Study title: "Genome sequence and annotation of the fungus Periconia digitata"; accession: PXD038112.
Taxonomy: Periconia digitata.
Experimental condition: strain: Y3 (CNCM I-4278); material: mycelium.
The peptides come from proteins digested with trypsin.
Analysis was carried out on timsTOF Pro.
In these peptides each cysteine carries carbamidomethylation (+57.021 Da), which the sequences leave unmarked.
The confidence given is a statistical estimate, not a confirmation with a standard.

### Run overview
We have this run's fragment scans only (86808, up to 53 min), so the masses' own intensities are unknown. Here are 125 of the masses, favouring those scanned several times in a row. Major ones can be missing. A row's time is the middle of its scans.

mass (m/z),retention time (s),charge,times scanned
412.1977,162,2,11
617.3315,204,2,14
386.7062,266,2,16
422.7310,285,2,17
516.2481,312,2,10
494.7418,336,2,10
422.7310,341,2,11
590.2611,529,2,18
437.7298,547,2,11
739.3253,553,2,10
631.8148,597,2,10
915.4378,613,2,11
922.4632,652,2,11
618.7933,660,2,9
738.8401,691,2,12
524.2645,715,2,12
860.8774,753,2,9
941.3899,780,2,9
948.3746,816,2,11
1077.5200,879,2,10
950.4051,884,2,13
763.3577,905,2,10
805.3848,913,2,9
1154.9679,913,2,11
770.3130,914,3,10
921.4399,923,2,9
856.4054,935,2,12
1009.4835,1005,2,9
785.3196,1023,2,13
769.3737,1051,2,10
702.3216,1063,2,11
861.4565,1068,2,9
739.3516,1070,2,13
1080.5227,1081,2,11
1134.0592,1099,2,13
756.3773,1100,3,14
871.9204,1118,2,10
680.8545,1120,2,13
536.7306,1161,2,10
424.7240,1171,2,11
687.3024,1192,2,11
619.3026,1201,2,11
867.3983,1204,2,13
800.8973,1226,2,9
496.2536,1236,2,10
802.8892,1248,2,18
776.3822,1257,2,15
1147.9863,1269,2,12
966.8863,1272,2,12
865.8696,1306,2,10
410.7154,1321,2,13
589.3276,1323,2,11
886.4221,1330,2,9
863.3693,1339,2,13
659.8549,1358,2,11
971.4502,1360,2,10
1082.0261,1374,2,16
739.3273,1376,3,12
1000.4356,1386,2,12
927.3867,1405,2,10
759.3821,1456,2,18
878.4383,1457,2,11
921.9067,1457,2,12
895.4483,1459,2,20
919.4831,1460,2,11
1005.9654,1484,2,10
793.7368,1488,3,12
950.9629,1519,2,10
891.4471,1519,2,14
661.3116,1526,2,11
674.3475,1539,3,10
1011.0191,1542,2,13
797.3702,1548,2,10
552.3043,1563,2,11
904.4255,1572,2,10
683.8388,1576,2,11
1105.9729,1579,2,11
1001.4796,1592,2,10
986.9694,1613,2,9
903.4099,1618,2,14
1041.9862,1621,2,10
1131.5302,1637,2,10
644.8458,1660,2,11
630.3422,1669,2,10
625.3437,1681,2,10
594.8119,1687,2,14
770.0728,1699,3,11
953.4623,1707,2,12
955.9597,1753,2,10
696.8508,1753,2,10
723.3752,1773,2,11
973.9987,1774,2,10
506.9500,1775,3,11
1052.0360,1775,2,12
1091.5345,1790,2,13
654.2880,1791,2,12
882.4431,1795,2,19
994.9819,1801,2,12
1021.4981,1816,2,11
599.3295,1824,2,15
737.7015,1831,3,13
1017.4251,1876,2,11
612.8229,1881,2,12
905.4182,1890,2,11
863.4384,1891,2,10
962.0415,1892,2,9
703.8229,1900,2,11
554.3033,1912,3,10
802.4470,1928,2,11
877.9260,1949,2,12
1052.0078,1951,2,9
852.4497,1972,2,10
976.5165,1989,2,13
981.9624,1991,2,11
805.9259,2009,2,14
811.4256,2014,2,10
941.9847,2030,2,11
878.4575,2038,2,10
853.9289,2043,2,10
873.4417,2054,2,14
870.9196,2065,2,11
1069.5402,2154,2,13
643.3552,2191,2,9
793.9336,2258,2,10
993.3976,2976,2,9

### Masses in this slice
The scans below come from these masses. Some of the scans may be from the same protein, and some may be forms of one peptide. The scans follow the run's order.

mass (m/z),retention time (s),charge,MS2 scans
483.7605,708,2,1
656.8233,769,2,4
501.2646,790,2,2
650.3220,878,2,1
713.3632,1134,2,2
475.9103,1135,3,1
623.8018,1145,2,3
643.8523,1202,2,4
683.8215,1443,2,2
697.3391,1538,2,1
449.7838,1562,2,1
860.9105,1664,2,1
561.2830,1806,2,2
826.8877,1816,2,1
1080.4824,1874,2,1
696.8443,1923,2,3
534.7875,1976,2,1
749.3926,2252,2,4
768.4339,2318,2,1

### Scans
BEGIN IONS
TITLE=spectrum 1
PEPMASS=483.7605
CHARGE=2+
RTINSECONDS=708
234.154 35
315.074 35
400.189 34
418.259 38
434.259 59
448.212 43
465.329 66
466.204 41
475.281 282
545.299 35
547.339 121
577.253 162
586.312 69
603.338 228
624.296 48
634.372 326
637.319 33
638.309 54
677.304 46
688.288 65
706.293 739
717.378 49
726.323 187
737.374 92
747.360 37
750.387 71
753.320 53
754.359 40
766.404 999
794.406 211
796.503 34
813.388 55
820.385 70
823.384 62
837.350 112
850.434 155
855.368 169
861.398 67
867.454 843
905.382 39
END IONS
Possible sequences:
1. VTYQGALSK (99%)
Peak annotations: 418.259 = y4, 475.281 = y5, 603.338 = y6, 766.404 = y7, 867.454 = y8, 586.312 = y6-NH3, 850.434 = y8-NH3

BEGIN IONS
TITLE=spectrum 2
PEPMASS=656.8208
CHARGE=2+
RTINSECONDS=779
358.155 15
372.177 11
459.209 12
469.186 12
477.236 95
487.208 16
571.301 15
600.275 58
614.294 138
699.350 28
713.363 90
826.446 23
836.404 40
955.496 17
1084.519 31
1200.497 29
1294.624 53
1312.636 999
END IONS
Possible sequences:
1. LDEELVHGGTSR (99%)
Peak annotations: 477.236 = y5, 614.294 = y6, 713.363 = y7, 826.446 = y8, 955.496 = y9, 1084.519 = y10, 600.275 = y11 2+, 358.155 = b3, 699.350 = b6, 836.404 = b7, 469.186 = b4-H2O, 1312.636 = p

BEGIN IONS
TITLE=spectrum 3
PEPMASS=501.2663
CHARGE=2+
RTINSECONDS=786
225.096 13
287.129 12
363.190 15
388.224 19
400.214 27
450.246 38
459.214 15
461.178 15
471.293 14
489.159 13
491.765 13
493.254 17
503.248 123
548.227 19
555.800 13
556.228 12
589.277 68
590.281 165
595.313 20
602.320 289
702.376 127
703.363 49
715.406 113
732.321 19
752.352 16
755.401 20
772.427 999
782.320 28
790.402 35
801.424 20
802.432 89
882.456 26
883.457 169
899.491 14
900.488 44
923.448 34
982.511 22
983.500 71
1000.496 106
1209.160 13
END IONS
Possible sequences:
1. TQGLVDNVR (99%)
Peak annotations: 388.224 = y3, 503.248 = y4, 602.320 = y5, 715.406 = y6, 772.427 = y7, 900.488 = y8, 287.129 = b3, 400.214 = b4, 755.401 = y7-NH3, 882.456 = y8-H2O, 883.457 = y8-NH3

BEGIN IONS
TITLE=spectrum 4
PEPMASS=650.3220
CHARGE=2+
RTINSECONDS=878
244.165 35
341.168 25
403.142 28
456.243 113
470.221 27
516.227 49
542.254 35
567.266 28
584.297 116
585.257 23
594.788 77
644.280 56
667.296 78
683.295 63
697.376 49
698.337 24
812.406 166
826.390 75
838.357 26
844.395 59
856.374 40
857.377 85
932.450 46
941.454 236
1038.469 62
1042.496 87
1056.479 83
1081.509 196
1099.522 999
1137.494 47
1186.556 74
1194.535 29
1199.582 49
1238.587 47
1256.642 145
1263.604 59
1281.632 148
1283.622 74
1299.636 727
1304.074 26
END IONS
Possible sequences:
1. TVGTEDIQPDPK (99%)
Peak annotations: 244.165 = y2, 456.243 = y4, 584.297 = y5, 697.376 = y6, 812.406 = y7, 1042.496 = y9, 1099.522 = y10, 844.395 = b8, 941.454 = b9, 1056.479 = b10, 567.266 = y5-NH3, 1081.509 = y10-H2O, 470.221 = b5-H2O, 585.257 = b6-H2O, 698.337 = b7-H2O, 826.390 = b8-H2O, 1038.469 = b10-H2O, 1299.636 = p, 403.142 = internal GTED

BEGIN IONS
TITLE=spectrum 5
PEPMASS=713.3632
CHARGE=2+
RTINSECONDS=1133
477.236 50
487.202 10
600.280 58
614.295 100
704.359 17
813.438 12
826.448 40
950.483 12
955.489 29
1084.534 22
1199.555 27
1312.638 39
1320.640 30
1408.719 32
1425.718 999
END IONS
Compared with scan 2, this peptide measures about 113.08 Da heavier. Shared peaks include scan 2's y5, y6, y8, y9 and y10.
Possible sequences:
1. ILDEELVHGGTSR (99%)
Peak annotations: 477.236 = y5, 614.295 = y6, 826.448 = y8, 955.489 = y9, 1084.534 = y10, 1199.555 = y11, 1312.638 = y12, 600.280 = b5, 704.359 = p-H2O 2+, 1425.718 = p, 487.202 = internal LDEE

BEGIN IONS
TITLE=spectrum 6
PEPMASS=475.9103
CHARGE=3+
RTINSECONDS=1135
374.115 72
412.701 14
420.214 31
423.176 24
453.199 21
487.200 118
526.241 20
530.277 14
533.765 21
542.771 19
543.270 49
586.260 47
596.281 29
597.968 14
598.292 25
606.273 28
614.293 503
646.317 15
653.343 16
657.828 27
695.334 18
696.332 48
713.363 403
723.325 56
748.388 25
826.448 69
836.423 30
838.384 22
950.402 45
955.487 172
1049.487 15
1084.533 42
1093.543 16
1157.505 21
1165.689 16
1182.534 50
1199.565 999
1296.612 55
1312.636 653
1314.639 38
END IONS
The same neutral mass as scan 5, at another charge and at about the same time. The peaks in common include scan 5's y6, y8, y9, y10, y11 and y12.
Possible sequences:
1. ILDEELVHGGTSR (99%)
Peak annotations: 420.214 = y4, 614.293 = y6, 826.448 = y8, 955.487 = y9, 1084.533 = y10, 542.771 = y10 2+, 1199.565 = y11, 1312.636 = y12, 713.363 = b6, 596.281 = y6-H2O, 696.332 = y7-NH3, 533.765 = y10-H2O 2+, 1182.534 = y11-NH3, 374.115 = internal DEE, 487.200 = internal LDEE

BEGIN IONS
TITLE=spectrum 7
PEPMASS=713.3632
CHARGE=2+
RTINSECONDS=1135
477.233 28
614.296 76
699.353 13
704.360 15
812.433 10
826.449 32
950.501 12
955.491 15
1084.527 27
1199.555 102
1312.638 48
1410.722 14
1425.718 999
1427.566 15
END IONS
The same precursor as scan 5 and at about the same time. Recurring here: that scan's y5, y6, y8, y9, y10, y11 and y12.
Possible sequences:
1. ILDEELVHGGTSR (99%)
Peak annotations: 477.233 = y5, 614.296 = y6, 826.449 = y8, 955.491 = y9, 1084.527 = y10, 1199.555 = y11, 1312.638 = y12, 812.433 = b7, 704.360 = p-H2O 2+, 1425.718 = p

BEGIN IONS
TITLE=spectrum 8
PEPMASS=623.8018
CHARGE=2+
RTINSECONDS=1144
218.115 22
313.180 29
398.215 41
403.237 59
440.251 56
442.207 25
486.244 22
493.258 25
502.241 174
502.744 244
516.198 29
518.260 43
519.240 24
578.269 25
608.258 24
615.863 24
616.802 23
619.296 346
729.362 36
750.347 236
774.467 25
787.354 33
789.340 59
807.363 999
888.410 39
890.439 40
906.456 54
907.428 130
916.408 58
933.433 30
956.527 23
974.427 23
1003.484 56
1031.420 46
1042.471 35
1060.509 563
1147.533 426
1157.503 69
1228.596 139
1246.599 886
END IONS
Possible sequences:
1. VSGPVGMTDEVR (99%)
Peak annotations: 403.237 = y3, 518.260 = y4, 619.296 = y5, 750.347 = y6, 807.363 = y7, 1003.484 = y9, 502.241 = y9 2+, 1060.509 = y10, 1147.533 = y11, 440.251 = b5, 729.362 = b8, 888.410 = y8-H2O

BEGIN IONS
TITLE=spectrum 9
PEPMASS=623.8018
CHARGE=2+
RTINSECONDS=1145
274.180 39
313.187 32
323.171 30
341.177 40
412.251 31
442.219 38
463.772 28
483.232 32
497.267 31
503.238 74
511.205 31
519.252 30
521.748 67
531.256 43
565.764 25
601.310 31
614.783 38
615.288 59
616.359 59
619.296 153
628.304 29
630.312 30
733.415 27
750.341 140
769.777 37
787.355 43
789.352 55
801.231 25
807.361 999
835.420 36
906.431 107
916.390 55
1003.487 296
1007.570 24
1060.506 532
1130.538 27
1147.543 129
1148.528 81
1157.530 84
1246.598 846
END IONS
Same precursor as scan 8 and at about the same time. Recurring here: that scan's y5, y6, y7, y9, y10 and y11.
Possible sequences:
1. VSGPVGMTDEVR (99%)
Peak annotations: 619.296 = y5, 750.341 = y6, 807.361 = y7, 906.431 = y8, 1003.487 = y9, 1060.506 = y10, 1147.543 = y11, 341.177 = b4, 497.267 = b6, 628.304 = b7, 789.352 = y7-H2O, 521.748 = y10-H2O 2+, 565.764 = y11-NH3 2+, 323.171 = b4-H2O, 313.187 = a4, 615.288 = p-NH3 2+, 1246.598 = p

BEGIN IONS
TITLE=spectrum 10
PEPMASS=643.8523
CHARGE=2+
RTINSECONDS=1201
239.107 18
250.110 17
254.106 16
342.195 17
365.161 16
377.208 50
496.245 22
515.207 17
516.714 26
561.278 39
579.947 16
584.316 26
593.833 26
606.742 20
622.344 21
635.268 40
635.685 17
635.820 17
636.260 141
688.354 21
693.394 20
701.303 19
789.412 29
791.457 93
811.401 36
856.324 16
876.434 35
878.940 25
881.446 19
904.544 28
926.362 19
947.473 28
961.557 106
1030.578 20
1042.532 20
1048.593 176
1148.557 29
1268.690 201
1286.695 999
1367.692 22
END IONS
Possible sequences:
1. THSGLTSLITTR (90%)
Peak annotations: 377.208 = y3, 791.457 = y7, 904.544 = y8, 961.557 = y9, 1048.593 = y10, 239.107 = b2, 496.245 = b5, 1030.578 = y10-H2O, 584.316 = y11-H2O 2+, 365.161 = b4-H2O, 1286.695 = p

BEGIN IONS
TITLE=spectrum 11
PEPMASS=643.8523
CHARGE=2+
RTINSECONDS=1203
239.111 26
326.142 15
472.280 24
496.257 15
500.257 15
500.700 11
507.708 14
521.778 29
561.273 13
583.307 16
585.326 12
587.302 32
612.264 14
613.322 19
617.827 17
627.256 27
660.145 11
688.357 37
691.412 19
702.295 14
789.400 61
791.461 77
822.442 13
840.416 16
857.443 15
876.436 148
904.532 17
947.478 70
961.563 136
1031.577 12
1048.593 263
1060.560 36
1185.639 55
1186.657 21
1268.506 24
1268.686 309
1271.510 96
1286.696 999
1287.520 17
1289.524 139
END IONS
Same precursor as scan 10 and at about the same time. Shared peaks include scan 10's b2, b5, y7, y8, y9 and y10.
Possible sequences:
1. THSGLTSLITTR (90%)
Peak annotations: 791.461 = y7, 904.532 = y8, 961.563 = y9, 1048.593 = y10, 1185.639 = y11, 239.111 = b2, 326.142 = b3, 496.257 = b5, 472.280 = y4-H2O, 1031.577 = y10-NH3, 1286.696 = p

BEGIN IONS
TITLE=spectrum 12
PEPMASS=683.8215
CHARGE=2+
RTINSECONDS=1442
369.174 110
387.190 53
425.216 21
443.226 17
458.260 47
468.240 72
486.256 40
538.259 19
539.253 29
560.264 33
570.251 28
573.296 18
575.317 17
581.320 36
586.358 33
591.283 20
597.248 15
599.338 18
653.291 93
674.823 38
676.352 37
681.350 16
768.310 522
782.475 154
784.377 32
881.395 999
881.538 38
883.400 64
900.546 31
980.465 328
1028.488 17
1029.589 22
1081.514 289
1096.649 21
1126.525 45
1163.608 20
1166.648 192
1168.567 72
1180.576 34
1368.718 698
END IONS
Possible sequences:
1. ADVTVIDDEYAR (99%)
Peak annotations: 538.259 = y4, 653.291 = y5, 768.310 = y6, 881.395 = y7, 980.465 = y8, 1081.514 = y9, 1180.576 = y10, 387.190 = b4, 486.256 = b5, 599.338 = b6, 369.174 = b4-H2O, 468.240 = b5-H2O, 581.320 = b6-H2O, 458.260 = a5, 674.823 = p-H2O 2+

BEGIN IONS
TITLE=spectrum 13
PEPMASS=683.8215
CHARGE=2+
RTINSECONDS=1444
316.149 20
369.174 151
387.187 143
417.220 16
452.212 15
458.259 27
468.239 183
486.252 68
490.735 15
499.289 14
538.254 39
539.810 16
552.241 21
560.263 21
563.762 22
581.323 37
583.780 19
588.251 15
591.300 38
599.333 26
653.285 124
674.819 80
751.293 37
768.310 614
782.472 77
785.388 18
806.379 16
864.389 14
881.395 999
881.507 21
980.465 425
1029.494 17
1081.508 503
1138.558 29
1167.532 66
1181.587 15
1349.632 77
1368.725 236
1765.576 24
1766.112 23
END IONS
Same precursor as scan 12 and at about the same time. Recurring here: that scan's b5, b6, y4, y5, y6, y7, y8 and y9.
Possible sequences:
1. ADVTVIDDEYAR (99%)
Peak annotations: 538.254 = y4, 653.285 = y5, 768.310 = y6, 881.395 = y7, 980.465 = y8, 490.735 = y8 2+, 1081.508 = y9, 387.187 = b4, 486.252 = b5, 599.333 = b6, 369.174 = b4-H2O, 468.239 = b5-H2O, 581.323 = b6-H2O, 458.259 = a5, 674.819 = p-H2O 2+, 316.149 = internal DVT

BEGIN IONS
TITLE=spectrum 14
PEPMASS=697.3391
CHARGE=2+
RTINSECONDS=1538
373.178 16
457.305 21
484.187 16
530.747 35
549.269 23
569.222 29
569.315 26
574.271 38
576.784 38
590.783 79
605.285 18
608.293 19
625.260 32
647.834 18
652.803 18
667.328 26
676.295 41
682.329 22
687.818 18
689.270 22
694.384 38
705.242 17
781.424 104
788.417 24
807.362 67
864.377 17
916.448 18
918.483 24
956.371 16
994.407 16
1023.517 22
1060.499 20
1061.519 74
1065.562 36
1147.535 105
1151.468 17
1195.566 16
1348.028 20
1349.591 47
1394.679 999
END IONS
Compared with scan 8, this peptide measures about 147.07 Da heavier. Recurring here: scan 8's y7, y10 and y11.
Possible sequences:
1. FVSGPVGMTDEVR (55%)
Peak annotations: 807.362 = y7, 1060.499 = y10, 1147.535 = y11, 574.271 = y11 2+, 569.315 = b6-H2O

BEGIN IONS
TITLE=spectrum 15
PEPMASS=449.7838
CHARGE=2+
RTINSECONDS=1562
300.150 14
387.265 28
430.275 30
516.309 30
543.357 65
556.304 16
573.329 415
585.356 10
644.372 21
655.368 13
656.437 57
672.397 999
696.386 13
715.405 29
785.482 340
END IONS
Possible sequences:
1. ILVGEIVR (99%)
Peak annotations: 387.265 = y3, 516.309 = y4, 573.329 = y5, 672.397 = y6, 785.482 = y7, 556.304 = y5-NH3, 655.368 = y6-NH3, 300.150 = internal GEI

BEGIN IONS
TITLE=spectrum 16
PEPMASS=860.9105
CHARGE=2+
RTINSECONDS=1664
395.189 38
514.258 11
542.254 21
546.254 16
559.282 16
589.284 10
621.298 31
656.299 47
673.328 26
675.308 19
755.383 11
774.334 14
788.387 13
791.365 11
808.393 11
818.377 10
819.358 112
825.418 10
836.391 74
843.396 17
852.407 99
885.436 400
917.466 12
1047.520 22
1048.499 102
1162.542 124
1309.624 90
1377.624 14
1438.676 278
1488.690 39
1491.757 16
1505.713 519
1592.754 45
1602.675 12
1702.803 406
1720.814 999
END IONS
Possible sequences:
1. QSPVFNYPIEEQNR (99%)
Peak annotations: 546.254 = y4, 675.308 = y5, 788.387 = y6, 885.436 = y7, 1048.499 = y8, 1162.542 = y9, 1309.624 = y10, 1505.713 = y12, 1592.754 = y13, 559.282 = b5, 673.328 = b6, 836.391 = b7, 1488.690 = y12-NH3, 395.189 = b4-NH3, 542.254 = b5-NH3, 656.299 = b6-NH3, 818.377 = b7-H2O, 819.358 = b7-NH3, 808.393 = a7, 852.407 = p-NH3 2+, 1720.814 = p, 621.298 = internal PVFNY

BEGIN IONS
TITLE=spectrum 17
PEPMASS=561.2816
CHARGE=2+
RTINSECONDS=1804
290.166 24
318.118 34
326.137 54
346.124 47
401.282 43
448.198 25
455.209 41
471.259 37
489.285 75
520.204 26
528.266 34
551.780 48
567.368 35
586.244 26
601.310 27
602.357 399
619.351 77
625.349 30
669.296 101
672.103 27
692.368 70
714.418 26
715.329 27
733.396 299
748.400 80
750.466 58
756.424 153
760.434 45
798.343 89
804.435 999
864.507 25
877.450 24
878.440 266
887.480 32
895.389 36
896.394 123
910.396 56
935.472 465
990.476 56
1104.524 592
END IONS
Possible sequences:
1. WMAMLVTNR (99%)
Peak annotations: 602.357 = y5, 733.396 = y6, 804.435 = y7, 935.472 = y8, 520.204 = b4, 471.259 = y4-H2O

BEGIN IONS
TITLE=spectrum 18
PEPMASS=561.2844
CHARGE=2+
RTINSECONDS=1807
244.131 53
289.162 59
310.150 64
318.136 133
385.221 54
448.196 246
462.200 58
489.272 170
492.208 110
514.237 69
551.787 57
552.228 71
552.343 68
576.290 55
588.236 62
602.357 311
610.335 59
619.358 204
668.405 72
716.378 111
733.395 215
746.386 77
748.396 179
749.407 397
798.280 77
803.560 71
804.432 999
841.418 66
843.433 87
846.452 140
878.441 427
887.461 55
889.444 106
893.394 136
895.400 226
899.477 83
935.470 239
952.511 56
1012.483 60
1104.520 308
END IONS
Same precursor as scan 17 and at about the same time. Recurring here: that scan's y5, y6, y7 and y8.
Possible sequences:
1. WMAMLVTNR (99%)
Peak annotations: 289.162 = y2, 489.272 = y4, 602.357 = y5, 733.395 = y6, 804.432 = y7, 935.470 = y8

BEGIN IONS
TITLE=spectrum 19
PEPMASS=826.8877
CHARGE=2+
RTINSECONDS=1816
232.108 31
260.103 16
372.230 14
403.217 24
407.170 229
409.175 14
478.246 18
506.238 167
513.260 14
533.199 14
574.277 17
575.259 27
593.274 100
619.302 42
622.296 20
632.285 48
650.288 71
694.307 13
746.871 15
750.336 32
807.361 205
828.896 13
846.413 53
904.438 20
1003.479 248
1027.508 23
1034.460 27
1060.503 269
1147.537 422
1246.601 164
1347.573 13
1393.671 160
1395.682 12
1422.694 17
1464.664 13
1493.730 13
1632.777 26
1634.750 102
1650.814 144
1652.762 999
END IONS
Compared with scan 8, this peptide measures about 406.17 Da heavier. Shared peaks include that scan's y5, y6, y7, y9, y10 and y11. Moved by the same mass: that scan's b5 to 846.413 (b8 here).
Possible sequences:
1. CVFVSGPVGMTDEVR (99%)
Peak annotations: 619.302 = y5, 750.336 = y6, 807.361 = y7, 1003.479 = y9, 1060.503 = y10, 1147.537 = y11, 574.277 = y11 2+, 1246.601 = y12, 1393.671 = y13, 746.871 = y14 2+, 260.103 = b2, 407.170 = b3, 506.238 = b4, 593.274 = b5, 650.288 = b6, 846.413 = b8, 1034.460 = b10, 575.259 = b5-H2O, 632.285 = b6-H2O, 232.108 = a2, 478.246 = a4, 622.296 = a6, 1652.762 = p

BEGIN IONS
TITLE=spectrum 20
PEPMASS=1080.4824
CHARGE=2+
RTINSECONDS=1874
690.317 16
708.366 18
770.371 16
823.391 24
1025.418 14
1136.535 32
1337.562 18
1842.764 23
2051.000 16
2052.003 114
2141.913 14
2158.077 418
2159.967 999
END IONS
Possible sequences:
1. GFIGYGIDPSQPYCAQACR (60%)
Peak annotations: 1025.418 = y8, 1337.562 = y11, 1842.764 = y16, 708.366 = b7, 823.391 = b8

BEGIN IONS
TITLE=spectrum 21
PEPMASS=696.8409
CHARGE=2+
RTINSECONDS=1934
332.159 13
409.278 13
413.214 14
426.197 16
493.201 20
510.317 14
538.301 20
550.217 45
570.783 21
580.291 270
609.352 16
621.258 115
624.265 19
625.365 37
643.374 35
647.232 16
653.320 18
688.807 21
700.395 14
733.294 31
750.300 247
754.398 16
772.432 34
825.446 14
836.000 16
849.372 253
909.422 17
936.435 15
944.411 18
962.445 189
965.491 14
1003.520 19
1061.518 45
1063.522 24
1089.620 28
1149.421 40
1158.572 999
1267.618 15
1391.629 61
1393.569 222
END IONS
Possible sequences:
1. SFPVLVEAGYSSH (99%)
Peak annotations: 493.201 = y4, 550.217 = y5, 621.258 = y6, 750.300 = y7, 849.372 = y8, 962.445 = y9, 1061.518 = y10, 1158.572 = y11, 653.320 = y12 2+, 332.159 = b3, 643.374 = b6, 772.432 = b7, 1063.522 = b10, 570.783 = y11-H2O 2+, 413.214 = b4-H2O, 625.365 = b6-H2O, 754.398 = b7-H2O, 825.446 = b8-H2O, 409.278 = internal PVLV, 609.352 = internal PVLVEA

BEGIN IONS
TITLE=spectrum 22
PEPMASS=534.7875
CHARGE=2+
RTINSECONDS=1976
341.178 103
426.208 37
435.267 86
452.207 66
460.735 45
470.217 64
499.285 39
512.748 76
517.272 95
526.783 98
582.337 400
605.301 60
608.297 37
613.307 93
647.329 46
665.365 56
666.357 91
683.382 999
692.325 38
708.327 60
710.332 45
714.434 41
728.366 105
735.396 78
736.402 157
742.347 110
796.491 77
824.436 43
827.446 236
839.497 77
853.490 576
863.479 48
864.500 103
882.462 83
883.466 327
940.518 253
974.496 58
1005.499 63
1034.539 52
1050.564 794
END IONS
Possible sequences:
1. QSGLTFFIR (95%)
Peak annotations: 435.267 = y3, 582.337 = y4, 683.382 = y5, 853.490 = y7, 940.518 = y8, 665.365 = y5-H2O, 666.357 = y5-NH3, 470.217 = b5-NH3

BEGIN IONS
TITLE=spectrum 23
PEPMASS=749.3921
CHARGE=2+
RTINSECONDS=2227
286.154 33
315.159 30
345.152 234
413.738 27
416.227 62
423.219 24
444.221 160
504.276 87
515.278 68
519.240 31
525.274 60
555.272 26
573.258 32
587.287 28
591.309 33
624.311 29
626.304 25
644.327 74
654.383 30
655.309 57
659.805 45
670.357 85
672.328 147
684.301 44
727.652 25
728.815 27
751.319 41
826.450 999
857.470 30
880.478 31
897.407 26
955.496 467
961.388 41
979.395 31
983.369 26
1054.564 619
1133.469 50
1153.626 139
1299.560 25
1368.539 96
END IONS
Possible sequences:
1. SAWVVEPPLWGTR (90%)
Peak annotations: 826.450 = y7, 413.738 = y7 2+, 955.496 = y8, 1054.564 = y9, 1153.626 = y10, 670.357 = y11 2+, 345.152 = b3, 444.221 = b4, 672.328 = b6, 525.274 = b5-H2O, 416.227 = a4, 286.154 = internal WV, 423.219 = internal VEPP

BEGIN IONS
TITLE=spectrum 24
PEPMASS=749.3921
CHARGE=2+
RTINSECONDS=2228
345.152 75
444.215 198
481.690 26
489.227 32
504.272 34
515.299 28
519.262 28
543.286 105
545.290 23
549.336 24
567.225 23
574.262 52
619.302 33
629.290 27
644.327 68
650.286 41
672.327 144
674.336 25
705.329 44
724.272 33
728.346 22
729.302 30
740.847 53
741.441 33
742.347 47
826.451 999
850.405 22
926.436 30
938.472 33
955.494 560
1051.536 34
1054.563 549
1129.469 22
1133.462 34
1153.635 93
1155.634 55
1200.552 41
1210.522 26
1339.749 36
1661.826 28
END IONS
Same precursor as scan 23 and at about the same time. Recurring here: that scan's b3, b4, b6, y7, y8, y9 and y10.
Possible sequences:
1. SAWVVEPPLWGTR (90%)
Peak annotations: 519.262 = y4, 826.451 = y7, 955.494 = y8, 1054.563 = y9, 1153.635 = y10, 345.152 = b3, 444.215 = b4, 543.286 = b5, 672.327 = b6, 938.472 = y8-NH3

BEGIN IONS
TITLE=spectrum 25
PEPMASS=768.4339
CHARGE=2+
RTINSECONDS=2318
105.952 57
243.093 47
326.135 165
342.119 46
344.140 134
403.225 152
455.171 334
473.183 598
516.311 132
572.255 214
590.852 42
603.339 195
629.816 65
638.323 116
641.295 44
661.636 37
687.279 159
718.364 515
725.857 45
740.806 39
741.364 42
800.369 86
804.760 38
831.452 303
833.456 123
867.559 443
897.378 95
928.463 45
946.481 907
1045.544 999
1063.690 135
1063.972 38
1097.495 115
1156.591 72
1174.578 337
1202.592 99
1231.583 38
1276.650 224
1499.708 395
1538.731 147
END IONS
Possible sequences:
1. EIDDPVPAVNLLLK (60%)
Peak annotations: 867.559 = y8, 1063.690 = y10, 473.183 = b4, 455.171 = b4-H2O

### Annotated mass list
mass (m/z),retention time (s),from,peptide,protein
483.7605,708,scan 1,VTYQGALSK,Ferric oxidoreductase domain-containing protein (A0A9W4XZG1)
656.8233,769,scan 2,LDEELVHGGTSR,Ferric oxidoreductase domain-containing protein (A0A9W4XZG1)
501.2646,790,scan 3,TQGLVDNVR,Ferric oxidoreductase domain-containing protein (A0A9W4XZG1)
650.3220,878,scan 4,TVGTEDIQPDPK,Ferric oxidoreductase domain-containing protein (A0A9W4XZG1)
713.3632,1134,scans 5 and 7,ILDEELVHGGTSR,Ferric oxidoreductase domain-containing protein (A0A9W4XZG1)
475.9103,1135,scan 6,ILDEELVHGGTSR,Ferric oxidoreductase domain-containing protein (A0A9W4XZG1)
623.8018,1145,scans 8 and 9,VSGPVGMTDEVR,Ferric oxidoreductase domain-containing protein (A0A9W4XZG1)
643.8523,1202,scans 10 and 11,THSGLTSLITTR,Ferric oxidoreductase domain-containing protein (A0A9W4XZG1)
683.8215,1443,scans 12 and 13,ADVTVIDDEYAR,Ferric oxidoreductase domain-containing protein (A0A9W4XZG1)
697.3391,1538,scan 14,FVSGPVGMTDEVR (uncertain),"Ferric oxidoreductase domain-containing protein (A0A9W4XZG1), if the peptide is right"
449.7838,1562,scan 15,ILVGEIVR,Ferric oxidoreductase domain-containing protein (A0A9W4XZG1)
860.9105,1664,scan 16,QSPVFNYPIEEQNR,Ferric oxidoreductase domain-containing protein (A0A9W4XZG1)
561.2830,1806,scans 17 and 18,WMAMLVTNR,Ferric oxidoreductase domain-containing protein (A0A9W4XZG1)
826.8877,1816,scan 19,CVFVSGPVGMTDEVR,Ferric oxidoreductase domain-containing protein (A0A9W4XZG1)
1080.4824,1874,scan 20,GFIGYGIDPSQPYCAQACR (uncertain),"Ferric oxidoreductase domain-containing protein (A0A9W4XZG1), if the peptide is right"
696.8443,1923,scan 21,SFPVLVEAGYSSH,Ferric oxidoreductase domain-containing protein (A0A9W4XZG1)
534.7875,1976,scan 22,QSGLTFFIR,Ferric oxidoreductase domain-containing protein (A0A9W4XZG1)
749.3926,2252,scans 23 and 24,SAWVVEPPLWGTR,Ferric oxidoreductase domain-containing protein (A0A9W4XZG1)
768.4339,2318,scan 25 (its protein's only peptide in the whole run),EIDDPVPAVNLLLK (uncertain),"CP-type G domain-containing protein (A0A9W4XDA4), if the peptide is right (rests on one peptide)"

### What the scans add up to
- Scans 1, 2, 3, 4, 5, 6, 7, 8, 9, 10, 11, 12, 13, 15, 16, 17, 18, 19, 21, 22, 23 and 24: 15 peptides of Ferric oxidoreductase domain-containing protein (PDIGIT_LOCUS15664, A0A9W4XZG1). These scans cover residues 110-130, 208-220, 272-280, 442-453, 511-524, 536-556, 558-570, 612-620, 643-655 and 657-679 of its 695 residues. Scans 14 and 20 may belong here too.